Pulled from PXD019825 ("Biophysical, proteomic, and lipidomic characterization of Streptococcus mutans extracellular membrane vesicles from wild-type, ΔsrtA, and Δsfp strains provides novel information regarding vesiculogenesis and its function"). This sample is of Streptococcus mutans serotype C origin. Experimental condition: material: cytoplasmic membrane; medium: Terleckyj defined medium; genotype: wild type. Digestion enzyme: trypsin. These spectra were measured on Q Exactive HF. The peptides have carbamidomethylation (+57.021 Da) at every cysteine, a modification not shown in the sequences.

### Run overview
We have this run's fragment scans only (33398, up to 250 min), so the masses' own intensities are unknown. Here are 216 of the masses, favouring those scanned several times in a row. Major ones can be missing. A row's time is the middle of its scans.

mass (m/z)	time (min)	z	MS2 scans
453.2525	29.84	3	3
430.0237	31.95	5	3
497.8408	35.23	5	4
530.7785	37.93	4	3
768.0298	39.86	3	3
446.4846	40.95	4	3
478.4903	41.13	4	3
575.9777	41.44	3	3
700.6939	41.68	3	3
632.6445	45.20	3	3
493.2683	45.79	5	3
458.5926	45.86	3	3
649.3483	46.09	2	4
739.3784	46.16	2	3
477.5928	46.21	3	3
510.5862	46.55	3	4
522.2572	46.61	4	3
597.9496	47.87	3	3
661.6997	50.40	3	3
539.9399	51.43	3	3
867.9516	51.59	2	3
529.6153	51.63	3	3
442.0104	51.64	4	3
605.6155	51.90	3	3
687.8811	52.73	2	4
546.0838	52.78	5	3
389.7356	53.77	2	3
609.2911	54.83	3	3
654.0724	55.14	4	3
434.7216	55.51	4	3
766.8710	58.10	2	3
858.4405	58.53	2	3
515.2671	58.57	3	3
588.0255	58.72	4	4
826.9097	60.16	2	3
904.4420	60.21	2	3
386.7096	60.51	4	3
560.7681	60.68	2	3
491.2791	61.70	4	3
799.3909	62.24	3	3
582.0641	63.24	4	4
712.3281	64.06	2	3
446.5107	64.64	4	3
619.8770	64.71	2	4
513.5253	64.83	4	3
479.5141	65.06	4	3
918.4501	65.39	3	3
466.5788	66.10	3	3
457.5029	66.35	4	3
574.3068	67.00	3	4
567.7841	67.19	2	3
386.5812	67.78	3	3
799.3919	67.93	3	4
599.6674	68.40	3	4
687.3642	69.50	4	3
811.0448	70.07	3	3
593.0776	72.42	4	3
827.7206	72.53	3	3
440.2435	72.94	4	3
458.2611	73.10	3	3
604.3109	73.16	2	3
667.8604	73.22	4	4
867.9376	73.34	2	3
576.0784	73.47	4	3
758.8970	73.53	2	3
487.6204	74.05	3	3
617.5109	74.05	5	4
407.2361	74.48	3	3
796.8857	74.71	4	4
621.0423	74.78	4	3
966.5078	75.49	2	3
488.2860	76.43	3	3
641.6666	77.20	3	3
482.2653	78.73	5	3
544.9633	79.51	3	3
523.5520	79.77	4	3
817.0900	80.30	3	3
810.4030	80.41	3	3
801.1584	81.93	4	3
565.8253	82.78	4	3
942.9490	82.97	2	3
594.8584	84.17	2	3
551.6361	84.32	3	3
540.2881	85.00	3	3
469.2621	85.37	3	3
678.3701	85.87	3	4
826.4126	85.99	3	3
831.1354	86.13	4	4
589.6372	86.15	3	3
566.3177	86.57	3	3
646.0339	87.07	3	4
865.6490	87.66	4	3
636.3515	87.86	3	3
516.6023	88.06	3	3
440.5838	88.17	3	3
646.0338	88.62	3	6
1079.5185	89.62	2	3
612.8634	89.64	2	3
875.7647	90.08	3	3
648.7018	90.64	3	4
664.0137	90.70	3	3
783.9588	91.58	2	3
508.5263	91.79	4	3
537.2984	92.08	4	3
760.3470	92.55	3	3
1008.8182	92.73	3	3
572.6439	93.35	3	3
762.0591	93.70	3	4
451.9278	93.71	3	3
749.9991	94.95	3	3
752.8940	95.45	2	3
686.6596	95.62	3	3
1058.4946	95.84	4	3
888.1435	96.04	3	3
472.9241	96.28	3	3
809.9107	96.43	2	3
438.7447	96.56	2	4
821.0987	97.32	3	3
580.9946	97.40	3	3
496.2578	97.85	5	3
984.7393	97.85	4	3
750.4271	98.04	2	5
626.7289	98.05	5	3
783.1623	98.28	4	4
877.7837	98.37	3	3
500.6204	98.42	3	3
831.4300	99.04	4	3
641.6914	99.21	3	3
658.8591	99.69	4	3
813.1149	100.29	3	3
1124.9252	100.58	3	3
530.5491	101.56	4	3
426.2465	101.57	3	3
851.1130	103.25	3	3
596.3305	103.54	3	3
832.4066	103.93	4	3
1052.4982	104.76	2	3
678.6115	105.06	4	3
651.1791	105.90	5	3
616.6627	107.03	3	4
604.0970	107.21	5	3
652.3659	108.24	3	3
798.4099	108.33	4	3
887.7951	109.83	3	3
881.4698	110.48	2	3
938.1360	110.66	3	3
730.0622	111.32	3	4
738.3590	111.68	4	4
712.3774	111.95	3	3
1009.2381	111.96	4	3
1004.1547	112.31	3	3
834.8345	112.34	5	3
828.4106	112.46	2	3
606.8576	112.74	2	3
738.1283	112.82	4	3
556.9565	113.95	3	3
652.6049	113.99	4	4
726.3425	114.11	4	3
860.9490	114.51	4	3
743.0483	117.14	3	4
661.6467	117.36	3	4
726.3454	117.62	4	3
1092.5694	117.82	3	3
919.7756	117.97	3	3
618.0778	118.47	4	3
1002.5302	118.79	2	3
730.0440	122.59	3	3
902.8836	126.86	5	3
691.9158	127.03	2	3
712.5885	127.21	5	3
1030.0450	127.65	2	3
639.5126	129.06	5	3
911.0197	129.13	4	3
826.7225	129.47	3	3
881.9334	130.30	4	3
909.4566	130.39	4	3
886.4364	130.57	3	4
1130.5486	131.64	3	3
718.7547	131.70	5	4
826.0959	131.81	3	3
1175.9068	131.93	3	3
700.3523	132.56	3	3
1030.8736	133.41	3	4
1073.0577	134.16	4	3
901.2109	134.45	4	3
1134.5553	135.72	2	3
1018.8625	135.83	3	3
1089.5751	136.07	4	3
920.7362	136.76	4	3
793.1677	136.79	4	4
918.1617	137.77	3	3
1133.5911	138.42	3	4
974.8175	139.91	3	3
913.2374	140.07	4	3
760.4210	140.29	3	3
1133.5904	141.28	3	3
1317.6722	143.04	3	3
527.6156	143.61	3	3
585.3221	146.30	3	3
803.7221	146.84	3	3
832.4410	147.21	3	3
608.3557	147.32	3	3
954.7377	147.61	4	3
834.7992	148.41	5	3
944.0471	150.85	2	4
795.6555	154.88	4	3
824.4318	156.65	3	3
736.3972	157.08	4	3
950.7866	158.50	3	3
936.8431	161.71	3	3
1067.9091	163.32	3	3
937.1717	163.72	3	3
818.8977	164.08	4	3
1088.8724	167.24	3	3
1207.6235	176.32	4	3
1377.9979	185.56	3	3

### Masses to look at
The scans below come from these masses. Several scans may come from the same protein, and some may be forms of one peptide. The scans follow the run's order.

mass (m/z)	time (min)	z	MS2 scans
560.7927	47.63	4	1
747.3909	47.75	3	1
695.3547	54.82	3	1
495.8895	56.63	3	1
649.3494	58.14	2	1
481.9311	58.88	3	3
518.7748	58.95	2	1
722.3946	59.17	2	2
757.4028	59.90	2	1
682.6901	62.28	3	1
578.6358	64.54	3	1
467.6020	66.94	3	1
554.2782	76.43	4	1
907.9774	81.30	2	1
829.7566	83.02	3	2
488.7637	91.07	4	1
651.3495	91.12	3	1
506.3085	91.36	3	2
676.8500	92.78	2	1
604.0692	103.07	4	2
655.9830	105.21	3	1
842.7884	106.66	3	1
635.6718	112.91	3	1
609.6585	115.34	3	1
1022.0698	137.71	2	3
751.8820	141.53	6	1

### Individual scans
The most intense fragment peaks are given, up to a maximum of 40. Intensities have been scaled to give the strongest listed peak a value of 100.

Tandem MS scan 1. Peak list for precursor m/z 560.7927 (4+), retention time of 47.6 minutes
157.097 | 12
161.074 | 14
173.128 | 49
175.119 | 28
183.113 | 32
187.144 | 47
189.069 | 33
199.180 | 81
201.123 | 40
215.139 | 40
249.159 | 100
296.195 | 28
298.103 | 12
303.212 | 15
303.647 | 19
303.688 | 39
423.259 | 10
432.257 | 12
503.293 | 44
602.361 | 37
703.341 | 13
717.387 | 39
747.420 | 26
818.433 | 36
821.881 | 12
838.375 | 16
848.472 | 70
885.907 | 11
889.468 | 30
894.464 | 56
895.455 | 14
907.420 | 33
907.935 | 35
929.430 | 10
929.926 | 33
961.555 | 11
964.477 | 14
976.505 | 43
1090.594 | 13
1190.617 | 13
Fragment matches: 175.119 y1 +R; 303.212 y2 +K; 432.257 y3 +E; 503.293 y4 +A; 602.361 y5 +V; 717.387 y6 +D; 818.433 y7 +T; 889.468 y8 +A; 976.505 y9 +S; 1190.617 y11 +TI; 201.123 b2 +VT; 183.113 b2-H2O; 296.195 b3-H2O; 703.341 b14-NH3²⁺; 173.128 a2; 187.144 int. TL-CO; 215.139 int. TL
Sequence: VTLIGQDGHETISATDVAEKR (99%)
Protein: Alanine racemase (alr, Q8DSF4)

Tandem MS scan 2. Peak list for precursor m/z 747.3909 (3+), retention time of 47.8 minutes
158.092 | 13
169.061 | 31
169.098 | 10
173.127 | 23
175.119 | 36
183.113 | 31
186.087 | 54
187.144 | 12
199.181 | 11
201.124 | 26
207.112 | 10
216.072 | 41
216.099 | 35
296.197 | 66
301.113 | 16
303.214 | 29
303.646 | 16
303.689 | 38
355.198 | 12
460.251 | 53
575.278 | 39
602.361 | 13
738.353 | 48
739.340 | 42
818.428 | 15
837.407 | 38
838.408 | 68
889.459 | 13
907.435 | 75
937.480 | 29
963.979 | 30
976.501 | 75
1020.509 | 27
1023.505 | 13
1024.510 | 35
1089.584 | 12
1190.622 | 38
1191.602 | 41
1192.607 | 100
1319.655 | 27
The same neutral mass as scan 1, in a different charge state and at about the same time. Shared peaks include that scan's b2, y1, y2, y5, y7, y8, y9 and y11.
Fragment matches: 175.119 y1 +R; 303.214 y2 +K; 602.361 y5 +VAE; 818.428 y7 +TD; 889.459 y8 +A; 976.501 y9 +S; 1089.584 y10 +I; 1190.622 y11 +T; 1319.655 y12 +E; 907.435 y17²⁺; 963.979 y18²⁺ +I; 1020.509 y19²⁺ +L; 201.124 b2 +VT; 158.092 y1-NH3; 183.113 b2-H2O; 296.197 b3-H2O; 1024.510 b20-H2O²⁺; 173.127 a2; 186.087 int. GQ; 301.113 int. GQD
Sequence: VTLIGQDGHETISATDVAEKR (99%)
Protein: Alanine racemase (alr, Q8DSF4)

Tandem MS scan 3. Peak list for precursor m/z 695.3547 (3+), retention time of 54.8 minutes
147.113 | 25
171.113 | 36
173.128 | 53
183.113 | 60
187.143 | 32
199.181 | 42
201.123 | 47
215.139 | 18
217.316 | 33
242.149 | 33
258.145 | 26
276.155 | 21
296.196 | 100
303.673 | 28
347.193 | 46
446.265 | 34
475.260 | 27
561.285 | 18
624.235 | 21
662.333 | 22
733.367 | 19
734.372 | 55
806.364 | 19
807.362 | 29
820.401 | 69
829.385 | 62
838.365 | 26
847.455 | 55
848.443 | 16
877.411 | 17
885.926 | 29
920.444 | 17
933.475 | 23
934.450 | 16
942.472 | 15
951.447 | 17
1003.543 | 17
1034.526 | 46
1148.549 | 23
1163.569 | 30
Relative to scan 1, the neutral mass is about 156.10 Da lighter. Recurring here: that scan's b2. Shifted by that mass: that scan's y2 to 147.113 (y1 here), y3 to 276.155 (y2 here), y4 to 347.193 (y3 here), y5 to 446.265 (y4 here), y6 to 561.285 (y5 here).
Fragment matches: 147.113 y1 +K; 276.155 y2 +E; 347.193 y3 +A; 446.265 y4 +V; 561.285 y5 +D; 662.333 y6 +T; 733.367 y7 +A; 820.401 y8 +S; 933.475 y9 +I; 1034.526 y10 +T; 1163.569 y11 +E; 829.385 y16²⁺; 885.926 y17²⁺ +I; 942.472 y18²⁺ +L; 201.123 b2 +VT; 258.145 y2-H2O; 877.411 y17-NH3²⁺; 183.113 b2-H2O; 296.196 b3-H2O; 173.128 a2; 171.113 int. IG; 187.143 int. TL-CO; 215.139 int. TL
Sequence: VTLIGQDGHETISATDVAEK (99%)
Protein: Alanine racemase (alr, Q8DSF4)

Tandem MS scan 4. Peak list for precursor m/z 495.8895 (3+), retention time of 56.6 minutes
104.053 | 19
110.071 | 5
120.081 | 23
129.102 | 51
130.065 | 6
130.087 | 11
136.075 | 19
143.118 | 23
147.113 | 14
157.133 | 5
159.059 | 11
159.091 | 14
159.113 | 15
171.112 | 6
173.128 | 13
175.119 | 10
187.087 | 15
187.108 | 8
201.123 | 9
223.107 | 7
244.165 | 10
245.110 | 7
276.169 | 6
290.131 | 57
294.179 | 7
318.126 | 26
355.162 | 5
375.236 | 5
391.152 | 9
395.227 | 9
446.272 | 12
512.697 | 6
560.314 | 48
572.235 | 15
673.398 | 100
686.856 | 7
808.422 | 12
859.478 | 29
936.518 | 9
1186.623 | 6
Fragment matches: 147.113 y1 +K; 129.102 y1-H2O; 130.087 y1-NH3; 157.133 a2; 104.053 immonium M; 136.075 immonium Y
Sequence: ALYTTM(ox)M(ox)TSSGYK (40%)
Protein: Glucosaminidase domain-containing protein (IGS65_008020, A0AAX1K1P3), if the peptide is right
Apparently also in the isolation window: MWLNAVTR, charge 2, m/z 495.76; its peaks: 175.119 y1; 276.169 y2; 318.126 b2; 375.236 y3; 446.272 y4; 560.314 y5; 673.398 y6; 859.478 y7

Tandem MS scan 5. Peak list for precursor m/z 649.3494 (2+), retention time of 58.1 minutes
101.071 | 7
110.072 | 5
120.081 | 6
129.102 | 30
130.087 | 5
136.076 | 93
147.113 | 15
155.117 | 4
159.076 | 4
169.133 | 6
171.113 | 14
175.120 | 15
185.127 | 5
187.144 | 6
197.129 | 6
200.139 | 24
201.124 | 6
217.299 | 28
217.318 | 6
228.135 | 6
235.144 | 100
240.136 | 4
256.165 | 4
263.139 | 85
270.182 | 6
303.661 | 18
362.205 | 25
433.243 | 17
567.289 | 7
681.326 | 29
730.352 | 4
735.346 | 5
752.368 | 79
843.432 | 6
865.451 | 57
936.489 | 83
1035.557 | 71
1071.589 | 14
Fragment matches: 175.120 y1 +R; 567.289 y5; 681.326 y6 +N; 752.368 y7 +A; 865.451 y8 +I; 936.489 y9 +A; 1035.557 y10 +V; 263.139 b2 +YV; 362.205 b3 +V; 433.243 b4 +A; 735.346 y7-NH3; 235.144 a2; 159.076 int. GT; 171.113 int. VA; 185.127 int. AI; 256.165 int. AIA; 270.182 int. VVA; 120.081 immonium F; 136.076 immonium Y
Sequence: YVVAIANSGTFR (99%)
Protein: LysR family transcriptional regulator (IGS65_003870, A0AAX1K538)

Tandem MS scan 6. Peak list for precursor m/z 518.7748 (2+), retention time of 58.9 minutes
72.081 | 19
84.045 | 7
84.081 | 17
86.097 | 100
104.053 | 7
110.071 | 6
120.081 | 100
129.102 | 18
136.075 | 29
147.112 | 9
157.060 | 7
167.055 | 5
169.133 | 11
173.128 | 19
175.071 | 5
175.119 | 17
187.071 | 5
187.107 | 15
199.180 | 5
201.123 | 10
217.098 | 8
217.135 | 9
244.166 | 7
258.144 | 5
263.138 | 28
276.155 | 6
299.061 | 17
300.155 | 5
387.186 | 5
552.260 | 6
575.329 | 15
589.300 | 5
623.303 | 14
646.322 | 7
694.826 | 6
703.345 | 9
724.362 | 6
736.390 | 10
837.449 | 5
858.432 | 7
Fragment matches: no ion series assigned
Sequence: no confident match

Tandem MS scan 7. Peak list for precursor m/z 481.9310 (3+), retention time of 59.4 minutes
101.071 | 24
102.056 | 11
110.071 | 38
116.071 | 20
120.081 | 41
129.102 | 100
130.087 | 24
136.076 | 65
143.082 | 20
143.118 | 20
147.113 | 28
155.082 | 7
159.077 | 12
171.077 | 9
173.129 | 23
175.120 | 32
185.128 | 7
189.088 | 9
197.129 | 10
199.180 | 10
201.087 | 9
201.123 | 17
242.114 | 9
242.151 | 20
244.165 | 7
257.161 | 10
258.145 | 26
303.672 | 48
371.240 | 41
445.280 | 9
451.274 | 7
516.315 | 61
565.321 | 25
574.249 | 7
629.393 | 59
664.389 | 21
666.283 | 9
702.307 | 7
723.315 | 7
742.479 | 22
Fragment matches: 147.113 y1 +K; 445.280 y4 +GLQ; 516.315 y5 +A; 629.393 y6 +I; 742.479 y7 +L; 189.088 b2 +ST; 574.249 b6; 702.307 b7 +Q; 129.102 y1-H2O; 130.087 y1-NH3; 257.161 y2-H2O; 258.145 y2-NH3; 171.077 b2-H2O; 242.114 b3-H2O; 242.151 int. IAG; 101.071 immonium Q; 102.056 immonium E
Sequence: STAEANQLIAGLQK (99%)
Protein: Alanine racemase (alr, Q8DSF4)

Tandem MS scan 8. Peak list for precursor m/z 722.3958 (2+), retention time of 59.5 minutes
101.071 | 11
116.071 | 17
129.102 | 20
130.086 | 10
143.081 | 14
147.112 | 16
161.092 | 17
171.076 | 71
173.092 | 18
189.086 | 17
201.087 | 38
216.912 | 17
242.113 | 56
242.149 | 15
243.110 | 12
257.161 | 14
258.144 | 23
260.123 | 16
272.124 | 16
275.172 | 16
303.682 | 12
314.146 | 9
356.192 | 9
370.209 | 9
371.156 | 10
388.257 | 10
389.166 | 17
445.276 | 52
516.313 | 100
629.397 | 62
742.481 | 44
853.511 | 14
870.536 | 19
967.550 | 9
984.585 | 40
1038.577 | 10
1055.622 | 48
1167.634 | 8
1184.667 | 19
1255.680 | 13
The same neutral mass as scan 7, at another charge and at about the same time. The peaks in common include scan 7's b2, y1, y4, y5, y6 and y7.
Fragment matches: 147.112 y1 +K; 275.172 y2 +Q; 388.257 y3 +L; 445.276 y4 +G; 516.313 y5 +A; 629.397 y6 +I; 742.481 y7 +L; 870.536 y8 +Q; 984.585 y9 +N; 1055.622 y10 +A; 1184.667 y11 +E; 189.086 b2 +ST; 260.123 b3 +A; 389.166 b4 +E; 129.102 y1-H2O; 130.086 y1-NH3; 257.161 y2-H2O; 258.144 y2-NH3; 853.511 y8-NH3; 967.550 y9-NH3; 1038.577 y10-NH3; 1167.634 y11-NH3; 171.076 b2-H2O; 242.113 b3-H2O; 371.156 b4-H2O; 161.092 a2; 173.092 int. TA; 201.087 int. AE; 242.149 int. QL; 243.110 int. NQ; 272.124 int. AEA; 314.146 int. ANQ; 356.192 int. NQL; 370.209 int. AGLQ; 101.071 immonium Q
Sequence: STAEANQLIAGLQK (99%)
Protein: Alanine racemase (alr, Q8DSF4)

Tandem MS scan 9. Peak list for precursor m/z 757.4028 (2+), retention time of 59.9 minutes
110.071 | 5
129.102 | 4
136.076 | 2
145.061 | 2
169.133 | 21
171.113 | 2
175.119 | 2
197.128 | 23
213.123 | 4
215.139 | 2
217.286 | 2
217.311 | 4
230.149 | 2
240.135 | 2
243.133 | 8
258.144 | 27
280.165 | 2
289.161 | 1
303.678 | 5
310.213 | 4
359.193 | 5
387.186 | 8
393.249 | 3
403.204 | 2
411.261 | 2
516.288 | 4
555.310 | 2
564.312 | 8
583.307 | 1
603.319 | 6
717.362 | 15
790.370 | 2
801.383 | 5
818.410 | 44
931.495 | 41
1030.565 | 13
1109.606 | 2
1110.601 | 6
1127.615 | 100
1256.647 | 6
Fragment matches: 175.119 y1 +R; 289.161 y2 +N; 403.204 y3 +N; 516.288 y4 +L; 603.319 y5 +S; 717.362 y6 +N; 818.410 y7 +T; 931.495 y8 +I; 1030.565 y9 +V; 1127.615 y10 +P; 564.312 y10²⁺; 1256.647 y11 +E; 145.061 b2 +SG; 258.144 b3 +L; 387.186 b4 +E; 583.307 b6 +PV; 801.383 y7-NH3; 1109.606 y10-H2O; 555.310 y10-H2O²⁺; 240.135 b3-H2O; 230.149 a3; 359.193 a4; 169.133 int. PV-CO; 171.113 int. GL; 197.128 int. PV; 215.139 int. IT; 243.133 int. LE; 310.213 int. PVI; 411.261 int. PVIT
Sequence: SGLEPVITNSLNNR (99%)
Protein: Glucosyltransferase-S (gtfD, P49331)

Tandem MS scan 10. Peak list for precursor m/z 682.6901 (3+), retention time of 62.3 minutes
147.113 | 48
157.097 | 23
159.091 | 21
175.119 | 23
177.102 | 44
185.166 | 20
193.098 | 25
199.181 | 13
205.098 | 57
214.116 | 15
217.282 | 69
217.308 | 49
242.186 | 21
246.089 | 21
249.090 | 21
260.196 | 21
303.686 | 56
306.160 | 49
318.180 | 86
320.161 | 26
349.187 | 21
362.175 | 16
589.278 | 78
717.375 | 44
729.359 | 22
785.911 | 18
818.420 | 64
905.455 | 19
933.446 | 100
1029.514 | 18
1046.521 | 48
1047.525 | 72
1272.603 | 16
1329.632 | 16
Fragment matches: 147.113 y1 +K; 260.196 y2 +L; 1029.514 y8; 1329.632 y11 +DNA; 729.359 y12²⁺ +K; 785.911 y13²⁺ +L; 157.097 b2 +GV; 214.116 b3 +G; 242.186 y2-H2O
Sequence: GVGYVLKDNASDKYFELK (90%)
Protein: Glucosyltransferase-S (gtfD, P49331)

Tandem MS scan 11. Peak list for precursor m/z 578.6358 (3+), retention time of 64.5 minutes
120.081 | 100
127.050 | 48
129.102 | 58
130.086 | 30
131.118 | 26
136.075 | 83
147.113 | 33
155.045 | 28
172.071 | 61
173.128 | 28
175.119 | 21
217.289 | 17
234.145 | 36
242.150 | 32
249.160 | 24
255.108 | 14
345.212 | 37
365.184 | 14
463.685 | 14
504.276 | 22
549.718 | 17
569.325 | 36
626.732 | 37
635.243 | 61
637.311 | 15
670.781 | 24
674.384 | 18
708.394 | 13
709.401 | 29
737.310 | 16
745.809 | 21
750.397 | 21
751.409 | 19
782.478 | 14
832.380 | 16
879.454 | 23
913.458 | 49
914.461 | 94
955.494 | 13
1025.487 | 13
Fragment matches: 175.119 y1 +R; 504.276 y4 +ETV; 674.384 y6 +GL; 832.380 b7; 120.081 b2-H2O²⁺
Sequence: KQLTMDDLNGLETVR as its M+1 isotope (75%)
Protein: LysR family transcriptional regulator (IGS65_003870, A0AAX1K538), if the peptide is right

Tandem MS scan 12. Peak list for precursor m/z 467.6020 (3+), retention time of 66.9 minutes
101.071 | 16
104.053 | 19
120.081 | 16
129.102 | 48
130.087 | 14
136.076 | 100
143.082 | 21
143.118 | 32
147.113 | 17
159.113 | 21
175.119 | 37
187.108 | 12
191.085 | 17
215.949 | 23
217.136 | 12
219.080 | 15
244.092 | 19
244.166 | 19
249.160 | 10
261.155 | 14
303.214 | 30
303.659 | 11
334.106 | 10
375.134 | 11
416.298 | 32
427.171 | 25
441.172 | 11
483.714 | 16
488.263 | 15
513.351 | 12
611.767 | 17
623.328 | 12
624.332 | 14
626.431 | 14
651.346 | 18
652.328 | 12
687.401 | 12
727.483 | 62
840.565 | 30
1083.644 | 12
Fragment matches: 147.113 y1 +K; 244.166 y2 +P; 513.351 y4 +RL; 626.431 y5 +I; 727.483 y6 +T; 840.565 y7 +I; 1083.644 y9 +DQ; 187.108 b2 +VS; 129.102 y1-H2O; 130.087 y1-NH3; 159.113 a2; 334.106 int. SMD; 375.134 int. MDQ; 101.071 immonium Q; 104.053 immonium M
Sequence: VSMDQITIRLPK (99%)
Protein: Alanine racemase (alr, Q8DSF4)

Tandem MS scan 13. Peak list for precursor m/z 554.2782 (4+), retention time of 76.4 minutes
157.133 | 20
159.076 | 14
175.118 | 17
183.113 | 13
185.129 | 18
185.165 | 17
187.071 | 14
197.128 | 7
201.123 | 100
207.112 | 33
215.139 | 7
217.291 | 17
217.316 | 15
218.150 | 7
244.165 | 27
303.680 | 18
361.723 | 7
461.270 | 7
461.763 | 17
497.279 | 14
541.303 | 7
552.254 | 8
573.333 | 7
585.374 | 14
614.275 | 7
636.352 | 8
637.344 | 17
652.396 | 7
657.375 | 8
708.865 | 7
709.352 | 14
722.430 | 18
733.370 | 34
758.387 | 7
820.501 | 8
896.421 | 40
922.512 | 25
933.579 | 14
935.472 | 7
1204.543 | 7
Fragment matches: 175.118 y1 +R; 573.333 y5; 733.370 y6 +C; 896.421 y7 +Y; 1204.543 y10 +NGH; 708.865 y12²⁺ +LV; 758.387 y13²⁺ +V; 201.123 a2
Sequence: DLQGFHVLVNGHYCEIVGR as its M+1 isotope (90%)
Protein: Alanine racemase (alr, Q8DSF4)

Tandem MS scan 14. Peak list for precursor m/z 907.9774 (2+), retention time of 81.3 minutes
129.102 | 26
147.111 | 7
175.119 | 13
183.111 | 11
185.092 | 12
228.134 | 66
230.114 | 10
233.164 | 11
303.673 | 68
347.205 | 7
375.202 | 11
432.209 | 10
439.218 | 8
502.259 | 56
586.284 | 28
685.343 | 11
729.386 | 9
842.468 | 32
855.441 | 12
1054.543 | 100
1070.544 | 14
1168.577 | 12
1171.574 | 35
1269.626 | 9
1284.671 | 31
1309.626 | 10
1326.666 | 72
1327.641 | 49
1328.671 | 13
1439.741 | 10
Fragment matches: 147.111 y1 +K; 439.218 y3 +YE; 586.284 y4 +F; 685.343 y5 +V; 855.441 y7 +GL; 1070.544 y9 +SQ; 1171.574 y10 +T; 1284.671 y11 +L; 432.209 b5; 129.102 y1-H2O; 185.092 b2-H2O
Sequence: TTTGAVLTSQGLVFYEK (90%)
Protein: LysR family transcriptional regulator (IGS65_003870, A0AAX1K538)
Apparently also in the isolation window: GAVFIGTNPDLNIPTER, charge 2, m/z 907.48; its peaks: 175.119 y1; 228.134 b3; 375.202 b4; 502.259 y4; 729.386 y6; 842.468 y7; 1054.543 y9; 1269.626 y11; 1439.741 y13

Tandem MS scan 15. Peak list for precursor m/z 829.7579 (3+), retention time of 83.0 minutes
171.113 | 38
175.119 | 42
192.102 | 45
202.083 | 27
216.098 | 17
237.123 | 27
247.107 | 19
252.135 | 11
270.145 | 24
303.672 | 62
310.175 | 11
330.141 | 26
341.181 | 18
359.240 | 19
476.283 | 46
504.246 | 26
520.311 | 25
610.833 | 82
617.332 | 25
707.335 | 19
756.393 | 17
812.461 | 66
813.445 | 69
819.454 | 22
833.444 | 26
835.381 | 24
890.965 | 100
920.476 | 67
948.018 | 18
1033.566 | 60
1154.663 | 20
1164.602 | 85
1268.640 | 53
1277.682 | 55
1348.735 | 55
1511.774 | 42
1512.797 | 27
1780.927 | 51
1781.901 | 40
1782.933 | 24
Fragment matches: 175.119 y1 +R; 476.283 y4 +SIT; 833.444 y7 +NKD; 920.476 y8 +S; 1033.566 y9 +L; 1164.602 y10 +M; 1277.682 y11 +L; 1348.735 y12 +A; 1511.774 y13 +Y; 756.393 y13²⁺; 1780.927 y16 +PTA; 890.965 y16²⁺; 707.335 b6; 247.107 b2-H2O; 237.123 a2; 202.083 int. SN; 216.098 int. QS; 252.135 int. PTA-H2O; 270.145 int. PTA; 330.141 int. QSN; 504.246 int. PTAYA; 617.332 int. PTAYAL
Sequence: YTQSNIPTAYALMLSNKDSITR (90%)
Protein: Glucosyltransferase-S (gtfD, P49331)

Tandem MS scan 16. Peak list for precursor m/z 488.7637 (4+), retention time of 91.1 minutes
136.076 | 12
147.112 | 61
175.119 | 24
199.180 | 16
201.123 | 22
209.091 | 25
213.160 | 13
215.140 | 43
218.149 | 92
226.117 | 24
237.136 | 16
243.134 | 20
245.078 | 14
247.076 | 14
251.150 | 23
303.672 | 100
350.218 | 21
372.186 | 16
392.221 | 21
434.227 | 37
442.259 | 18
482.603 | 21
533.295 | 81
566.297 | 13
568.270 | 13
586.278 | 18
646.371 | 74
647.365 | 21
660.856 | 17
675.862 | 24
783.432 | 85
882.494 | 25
Fragment matches: 147.112 y1 +K; 218.149 y2 +A; 434.227 y4 +SE; 533.295 y5 +V; 646.371 y6 +L; 783.432 y7 +H; 392.221 y7²⁺; 882.494 y8 +V; 586.278 b5; 201.123 y2-NH3; 568.270 b5-H2O; 213.160 int. IV; 215.140 int. LE-CO; 237.136 int. VH; 243.134 int. LE; 245.078 int. ED; 251.150 int. HL; 350.218 int. IVH; 372.186 int. NKE
Sequence: VNKEDLEEIVHLVSEAK (99%)
Protein: Oxidoreductase (SMU_728, Q8DUZ7)

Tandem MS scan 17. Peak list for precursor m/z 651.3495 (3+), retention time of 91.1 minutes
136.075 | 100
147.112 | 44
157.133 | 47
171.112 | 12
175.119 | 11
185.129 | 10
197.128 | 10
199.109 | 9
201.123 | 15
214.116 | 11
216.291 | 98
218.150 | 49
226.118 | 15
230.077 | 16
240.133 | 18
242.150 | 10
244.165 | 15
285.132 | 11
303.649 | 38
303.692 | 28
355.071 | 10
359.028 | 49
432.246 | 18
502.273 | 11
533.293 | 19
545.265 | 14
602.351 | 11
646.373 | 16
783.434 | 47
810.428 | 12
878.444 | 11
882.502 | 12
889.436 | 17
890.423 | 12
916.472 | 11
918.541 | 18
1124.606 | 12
Same neutral mass as scan 16, at another charge and at about the same time. Recurring here: that scan's y1, y2, y5, y6, y7 and y8.
Fragment matches: 147.112 y1 +K; 218.150 y2 +A; 533.293 y5 +VSE; 646.373 y6 +L; 783.434 y7 +H; 882.502 y8 +V; 214.116 b2 +VN; 201.123 y2-NH3; 285.132 b5-NH3²⁺
Sequence: VNKEDLEEIVHLVSEAK (90%)
Protein: Oxidoreductase (SMU_728, Q8DUZ7)

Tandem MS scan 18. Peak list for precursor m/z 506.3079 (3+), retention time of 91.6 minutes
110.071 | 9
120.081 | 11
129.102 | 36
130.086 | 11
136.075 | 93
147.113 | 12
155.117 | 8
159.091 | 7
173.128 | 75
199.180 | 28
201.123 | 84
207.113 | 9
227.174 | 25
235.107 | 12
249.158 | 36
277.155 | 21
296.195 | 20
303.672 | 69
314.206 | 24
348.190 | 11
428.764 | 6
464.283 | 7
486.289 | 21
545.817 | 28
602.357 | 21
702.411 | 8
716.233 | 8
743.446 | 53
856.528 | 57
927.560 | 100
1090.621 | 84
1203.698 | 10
Fragment matches: 147.113 y1 +K; 486.289 y4 +PLE; 743.446 y6 +TR; 856.528 y7 +L; 428.764 y7²⁺; 927.560 y8 +A; 464.283 y8²⁺; 1090.621 y9 +Y; 545.817 y9²⁺; 1203.698 y10 +L; 602.357 y10²⁺; 702.411 y12²⁺ +SL; 201.123 b2 +LS; 314.206 b3 +L; 129.102 y1-H2O; 130.086 y1-NH3; 296.195 b3-H2O; 173.128 a2; 199.180 int. LL-CO; 207.113 int. YA-CO; 227.174 int. LL; 235.107 int. YA; 249.158 int. LY-CO; 277.155 int. LY; 348.190 int. LYA; 136.075 immonium Y
Sequence: LSLLYALTRPLEK (99%)
Protein: Glucosyltransferase-S (gtfD, P49331)

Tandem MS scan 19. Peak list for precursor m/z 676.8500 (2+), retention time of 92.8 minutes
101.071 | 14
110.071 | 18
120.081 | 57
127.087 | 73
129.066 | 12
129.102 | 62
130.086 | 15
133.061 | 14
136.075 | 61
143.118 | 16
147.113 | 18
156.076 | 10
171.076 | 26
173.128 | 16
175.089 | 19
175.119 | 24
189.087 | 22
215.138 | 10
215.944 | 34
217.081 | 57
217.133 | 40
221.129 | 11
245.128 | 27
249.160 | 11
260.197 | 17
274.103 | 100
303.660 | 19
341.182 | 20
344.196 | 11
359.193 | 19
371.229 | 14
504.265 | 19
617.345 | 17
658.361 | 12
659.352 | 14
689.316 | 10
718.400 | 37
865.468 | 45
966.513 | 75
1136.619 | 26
Fragment matches: 147.113 y1 +K; 260.197 y2 +L; 504.265 y4 +DE; 617.345 y5 +L; 718.400 y6 +T; 865.468 y7 +F; 966.513 y8 +T; 1136.619 y10 +GL; 217.081 b2 +TD; 274.103 b3 +G; 129.102 y1-H2O; 130.086 y1-NH3; 371.229 y3-H2O; 189.087 a2; 215.138 int. LT; 120.081 immonium F
Sequence: TDGLTFTLDELK (99%)
Protein: Glucosyltransferase-S (gtfD, P49331)

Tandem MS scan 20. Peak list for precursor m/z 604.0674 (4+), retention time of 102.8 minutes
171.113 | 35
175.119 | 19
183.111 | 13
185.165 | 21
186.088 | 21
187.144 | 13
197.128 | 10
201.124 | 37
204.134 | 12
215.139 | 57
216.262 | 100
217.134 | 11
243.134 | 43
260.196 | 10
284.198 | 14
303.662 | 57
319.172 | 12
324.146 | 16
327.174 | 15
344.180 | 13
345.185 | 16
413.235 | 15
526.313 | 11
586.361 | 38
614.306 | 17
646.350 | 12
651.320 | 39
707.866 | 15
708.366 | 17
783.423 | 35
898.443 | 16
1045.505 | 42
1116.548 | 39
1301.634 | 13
Fragment matches: 204.134 y2 +KG; 783.423 y7; 898.443 y8 +D; 1045.505 y9 +F; 1116.548 y10 +A; 1301.634 y12 +GQ; 651.320 y12²⁺; 707.866 y13²⁺ +I; 171.113 b2 +GI; 284.198 b3 +I; 413.235 b4 +E; 614.306 y11-NH3²⁺; 708.366 y13²⁺ iso1
Sequence: GIIELSTDAVIGQAFDAGKHWKG (90%)
Protein: DUF4479 and tRNA-binding domain-containing protein (IGS65_008790, A0AAX1K243)

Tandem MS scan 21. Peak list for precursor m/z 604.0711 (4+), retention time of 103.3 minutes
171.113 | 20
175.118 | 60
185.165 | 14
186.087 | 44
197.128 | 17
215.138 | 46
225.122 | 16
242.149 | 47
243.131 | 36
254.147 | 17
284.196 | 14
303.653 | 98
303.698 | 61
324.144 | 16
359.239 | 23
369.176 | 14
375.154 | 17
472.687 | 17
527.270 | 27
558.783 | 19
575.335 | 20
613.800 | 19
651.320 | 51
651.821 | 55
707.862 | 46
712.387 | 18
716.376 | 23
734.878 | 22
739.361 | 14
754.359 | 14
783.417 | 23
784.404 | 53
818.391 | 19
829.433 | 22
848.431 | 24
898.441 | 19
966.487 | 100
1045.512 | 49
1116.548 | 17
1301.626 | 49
Same precursor as scan 20. Shared peaks include that scan's b3, y7, y8, y9, y10, y12, y12²⁺ and y13²⁺.
Fragment matches: 527.270 y4; 712.387 y6 +GK; 783.417 y7 +A; 898.441 y8 +D; 1045.512 y9 +F; 1116.548 y10 +A; 558.783 y10²⁺; 1301.626 y12 +GQ; 651.320 y12²⁺; 707.862 y13²⁺ +I; 171.113 b2 +GI; 284.196 b3 +I; 829.433 b8; 613.800 y11-H2O²⁺; 784.404 y15-NH3²⁺; 651.821 y12²⁺ iso1
Sequence: GIIELSTDAVIGQAFDAGKHWKG (99%)
Protein: DUF4479 and tRNA-binding domain-containing protein (IGS65_008790, A0AAX1K243)

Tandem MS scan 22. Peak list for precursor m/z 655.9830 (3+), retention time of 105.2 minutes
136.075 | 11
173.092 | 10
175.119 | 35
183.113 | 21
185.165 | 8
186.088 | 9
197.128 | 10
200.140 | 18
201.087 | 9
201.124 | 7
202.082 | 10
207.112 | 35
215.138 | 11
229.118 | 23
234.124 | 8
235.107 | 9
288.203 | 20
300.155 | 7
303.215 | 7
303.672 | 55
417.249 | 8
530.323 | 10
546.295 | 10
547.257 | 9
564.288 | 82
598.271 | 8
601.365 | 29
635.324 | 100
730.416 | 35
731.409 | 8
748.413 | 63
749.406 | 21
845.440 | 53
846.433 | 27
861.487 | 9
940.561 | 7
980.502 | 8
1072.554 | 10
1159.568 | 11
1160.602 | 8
Fragment matches: 175.119 y1 +R; 288.203 y2 +L; 417.249 y3 +E; 530.323 y4 +L; 601.365 y5 +A; 730.416 y6 +E; 845.440 y7 +D; 1072.554 y9 +NL; 547.257 b5; 200.140 a2
Sequence: QVDGFCVSNLDEALELR as its M+1 isotope (90%) / Q(deam)VDGFCVSNLDEALELR (10%)
Protein: Alanine racemase (alr, Q8DSF4)

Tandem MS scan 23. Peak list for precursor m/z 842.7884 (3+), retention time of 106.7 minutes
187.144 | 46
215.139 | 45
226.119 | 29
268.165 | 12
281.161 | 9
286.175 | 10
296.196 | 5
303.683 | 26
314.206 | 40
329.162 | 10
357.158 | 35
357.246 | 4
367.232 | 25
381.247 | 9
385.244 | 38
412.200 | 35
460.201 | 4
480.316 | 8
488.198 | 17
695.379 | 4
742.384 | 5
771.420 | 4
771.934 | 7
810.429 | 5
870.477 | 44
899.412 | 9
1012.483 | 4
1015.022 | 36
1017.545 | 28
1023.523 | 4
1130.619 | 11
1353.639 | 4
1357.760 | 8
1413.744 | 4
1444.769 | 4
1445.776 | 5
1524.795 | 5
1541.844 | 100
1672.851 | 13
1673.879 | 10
Fragment matches: 870.477 y8; 1017.545 y9 +F; 1130.619 y10 +I; 1357.760 y13 +GGL; 1444.769 y14 +S; 1541.844 y15 +P; 771.420 y15²⁺; 1672.851 y16 +M; 1015.022 y20²⁺; 215.139 b2 +TI; 314.206 b3 +V; 385.244 b4 +A; 1524.795 y15-NH3; 296.196 b3-H2O; 367.232 b4-H2O; 480.316 b5-H2O; 187.144 a2; 357.246 a4; 226.119 int. PGA; 268.165 int. LPG; 357.158 int. PGAM; 381.247 int. VALP; 488.198 int. PGAMM; 1445.776 y14 iso1
Sequence: TIVALPGAMMPSGGLIFPGNLRGEK (90%)
Protein: DUF4479 and tRNA-binding domain-containing protein (IGS65_008790, A0AAX1K243)

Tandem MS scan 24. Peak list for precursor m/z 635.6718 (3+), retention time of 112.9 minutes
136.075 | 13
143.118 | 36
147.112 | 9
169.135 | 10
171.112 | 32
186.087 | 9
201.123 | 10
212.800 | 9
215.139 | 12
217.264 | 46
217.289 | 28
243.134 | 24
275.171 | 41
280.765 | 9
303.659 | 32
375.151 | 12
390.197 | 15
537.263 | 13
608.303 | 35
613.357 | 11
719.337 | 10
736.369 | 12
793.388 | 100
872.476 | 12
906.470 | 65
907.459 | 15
Against scan 20, this peptide measures about 508.25 Da lighter. The peaks in common include that scan's b2. Shifted by that mass: scan 20's y7 to 275.171 (y3 here), y8 to 390.197 (y4 here), y9 to 537.263 (y5 here), y10 to 608.303 (y6 here), y12 to 793.388 (y8 here).
Fragment matches: 147.112 y1 +K; 275.171 y3 +AG; 390.197 y4 +D; 537.263 y5 +F; 608.303 y6 +A; 736.369 y7 +Q; 793.388 y8 +G; 906.470 y9 +I; 171.112 b2 +GI; 613.357 b6; 719.337 y7-NH3; 143.118 a2; 186.087 int. GQ; 201.123 int. LS; 215.139 int. IE-CO; 243.134 int. IE; 375.151 int. STDA
Sequence: GIIELSTDAVIGQAFDAGK (99%)
Protein: DUF4479 and tRNA-binding domain-containing protein (IGS65_008790, A0AAX1K243)

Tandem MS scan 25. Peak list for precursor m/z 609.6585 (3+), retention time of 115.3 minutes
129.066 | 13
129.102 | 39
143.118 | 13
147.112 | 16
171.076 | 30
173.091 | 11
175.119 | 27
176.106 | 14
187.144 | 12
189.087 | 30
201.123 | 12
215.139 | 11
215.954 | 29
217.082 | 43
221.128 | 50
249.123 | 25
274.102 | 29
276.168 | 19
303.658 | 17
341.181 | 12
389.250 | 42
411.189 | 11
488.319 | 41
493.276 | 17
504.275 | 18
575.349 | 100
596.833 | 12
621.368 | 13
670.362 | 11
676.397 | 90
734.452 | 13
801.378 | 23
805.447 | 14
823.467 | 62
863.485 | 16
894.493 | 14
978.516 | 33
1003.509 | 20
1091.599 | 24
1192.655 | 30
Relative to scan 19, this peptide measures about 474.27 Da heavier. The peaks in common include scan 19's b2, b3 and y1. Moved by the same mass: scan 19's y2 to 734.452 (y6 here), y4 to 978.516 (y8 here), y5 to 1091.599 (y9 here), y6 to 1192.655 (y10 here).
Fragment matches: 147.112 y1 +K; 493.276 y4 +QAF; 621.368 y5 +K; 734.452 y6 +L; 863.485 y7 +E; 978.516 y8 +D; 1091.599 y9 +L; 1192.655 y10 +T; 596.833 y10²⁺; 670.362 y11²⁺ +F; 217.082 b2 +TD; 274.102 b3 +G; 129.102 y1-H2O; 276.168 y2-H2O; 189.087 a2
Sequence: TDGLTFTLDELKQAFK (99%)
Protein: Glucosyltransferase-S (gtfD, P49331)
Apparently also in the isolation window: EADIKFDLAFTSVLTR, charge 3, m/z 609.33; its peaks: 175.119 y1; 389.250 y3; 488.319 y4; 575.349 y5; 676.397 y6; 823.467 y7; 1003.509 b9

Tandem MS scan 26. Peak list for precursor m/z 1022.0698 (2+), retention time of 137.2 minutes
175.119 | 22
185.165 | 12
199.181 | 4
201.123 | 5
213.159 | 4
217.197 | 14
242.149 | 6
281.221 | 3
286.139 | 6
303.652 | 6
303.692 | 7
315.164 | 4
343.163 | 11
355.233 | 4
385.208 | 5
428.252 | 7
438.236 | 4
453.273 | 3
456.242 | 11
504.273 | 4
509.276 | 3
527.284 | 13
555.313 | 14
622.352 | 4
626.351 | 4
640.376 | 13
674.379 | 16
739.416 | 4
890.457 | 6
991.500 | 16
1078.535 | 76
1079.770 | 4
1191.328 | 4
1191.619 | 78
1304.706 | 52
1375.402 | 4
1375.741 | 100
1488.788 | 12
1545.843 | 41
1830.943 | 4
Fragment matches: no ion series assigned
Sequence: unassigned

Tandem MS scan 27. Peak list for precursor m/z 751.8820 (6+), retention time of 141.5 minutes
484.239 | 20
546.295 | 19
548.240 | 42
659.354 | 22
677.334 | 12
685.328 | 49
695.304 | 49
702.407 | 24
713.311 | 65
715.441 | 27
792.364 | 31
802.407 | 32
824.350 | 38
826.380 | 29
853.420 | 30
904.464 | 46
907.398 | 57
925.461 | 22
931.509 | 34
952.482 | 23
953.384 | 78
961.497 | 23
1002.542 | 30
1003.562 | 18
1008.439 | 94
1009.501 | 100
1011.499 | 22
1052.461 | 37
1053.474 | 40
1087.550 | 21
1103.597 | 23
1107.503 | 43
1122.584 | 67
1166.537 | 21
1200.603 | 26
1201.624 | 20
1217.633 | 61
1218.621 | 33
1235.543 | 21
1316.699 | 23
Fragment matches: no ion series assigned
Sequence: unknown

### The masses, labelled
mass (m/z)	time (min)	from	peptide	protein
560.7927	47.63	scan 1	VTLIGQDGHETISATDVAEKR	alr
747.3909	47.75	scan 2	VTLIGQDGHETISATDVAEKR	alr
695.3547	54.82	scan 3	VTLIGQDGHETISATDVAEK	alr
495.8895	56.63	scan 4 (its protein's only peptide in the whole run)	ALYTTM(ox)M(ox)TSSGYK (only a guess)	Glucosaminidase domain-containing protein (A0AAX1K1P3), if the peptide is right (rests on one peptide)
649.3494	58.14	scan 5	YVVAIANSGTFR	LysR family transcriptional regulator (A0AAX1K538)
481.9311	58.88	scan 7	STAEANQLIAGLQK	alr
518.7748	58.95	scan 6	not assigned	-
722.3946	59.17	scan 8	STAEANQLIAGLQK	alr
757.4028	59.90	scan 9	SGLEPVITNSLNNR	gtfD
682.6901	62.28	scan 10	GVGYVLKDNASDKYFELK	gtfD
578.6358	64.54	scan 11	KQLTMDDLNGLETVR as its M+1 isotope (uncertain)	LysR family transcriptional regulator (A0AAX1K538), if the peptide is right
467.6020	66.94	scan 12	VSMDQITIRLPK	alr
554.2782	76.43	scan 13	DLQGFHVLVNGHYCEIVGR as its M+1 isotope	alr
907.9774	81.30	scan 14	TTTGAVLTSQGLVFYEK	LysR family transcriptional regulator (A0AAX1K538)
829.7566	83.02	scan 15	YTQSNIPTAYALMLSNKDSITR	gtfD
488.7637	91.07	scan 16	VNKEDLEEIVHLVSEAK	Oxidoreductase (Q8DUZ7)
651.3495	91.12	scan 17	VNKEDLEEIVHLVSEAK	Oxidoreductase (Q8DUZ7)
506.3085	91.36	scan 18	LSLLYALTRPLEK	gtfD
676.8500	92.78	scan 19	TDGLTFTLDELK	gtfD
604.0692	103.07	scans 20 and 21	GIIELSTDAVIGQAFDAGKHWKG	DUF4479 and tRNA-binding domain-containing protein (A0AAX1K243)
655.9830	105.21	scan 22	QVDGFCVSNLDEALELR as its M+1 isotope	alr
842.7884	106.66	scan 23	TIVALPGAMMPSGGLIFPGNLRGEK	DUF4479 and tRNA-binding domain-containing protein (A0AAX1K243)
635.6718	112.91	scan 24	GIIELSTDAVIGQAFDAGK	DUF4479 and tRNA-binding domain-containing protein (A0AAX1K243)
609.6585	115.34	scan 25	TDGLTFTLDELKQAFK	gtfD
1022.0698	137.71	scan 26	not assigned	-
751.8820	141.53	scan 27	not assigned	-

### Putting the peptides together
- Scans 1, 2, 3, 7, 8, 12, 13 and 22: 6 peptides of Alanine racemase (alr, Q8DSF4). These scans cover residues 58-74, 141-154, 289-319 and 327-347 of its 371 residues.
- Scans 5 and 14: 2 peptides of LysR family transcriptional regulator (IGS65_003870, A0AAX1K538). These scans cover residues 8-19 and 51-67 of its 301 residues. Scan 11 may belong here too.
- Scans 9, 10, 15, 18, 19 and 25: 6 peptides of Glucosyltransferase-S (gtfD, P49331). These scans cover residues 529-541, 551-564, 603-618, 631-652 and 1062-1079 of its 1462 residues.
- Scans 20, 21, 23 and 24: 3 peptides of DUF4479 and tRNA-binding domain-containing protein (IGS65_008790, A0AAX1K243). These scans cover residues 141-165 and 186-208 of its 208 residues.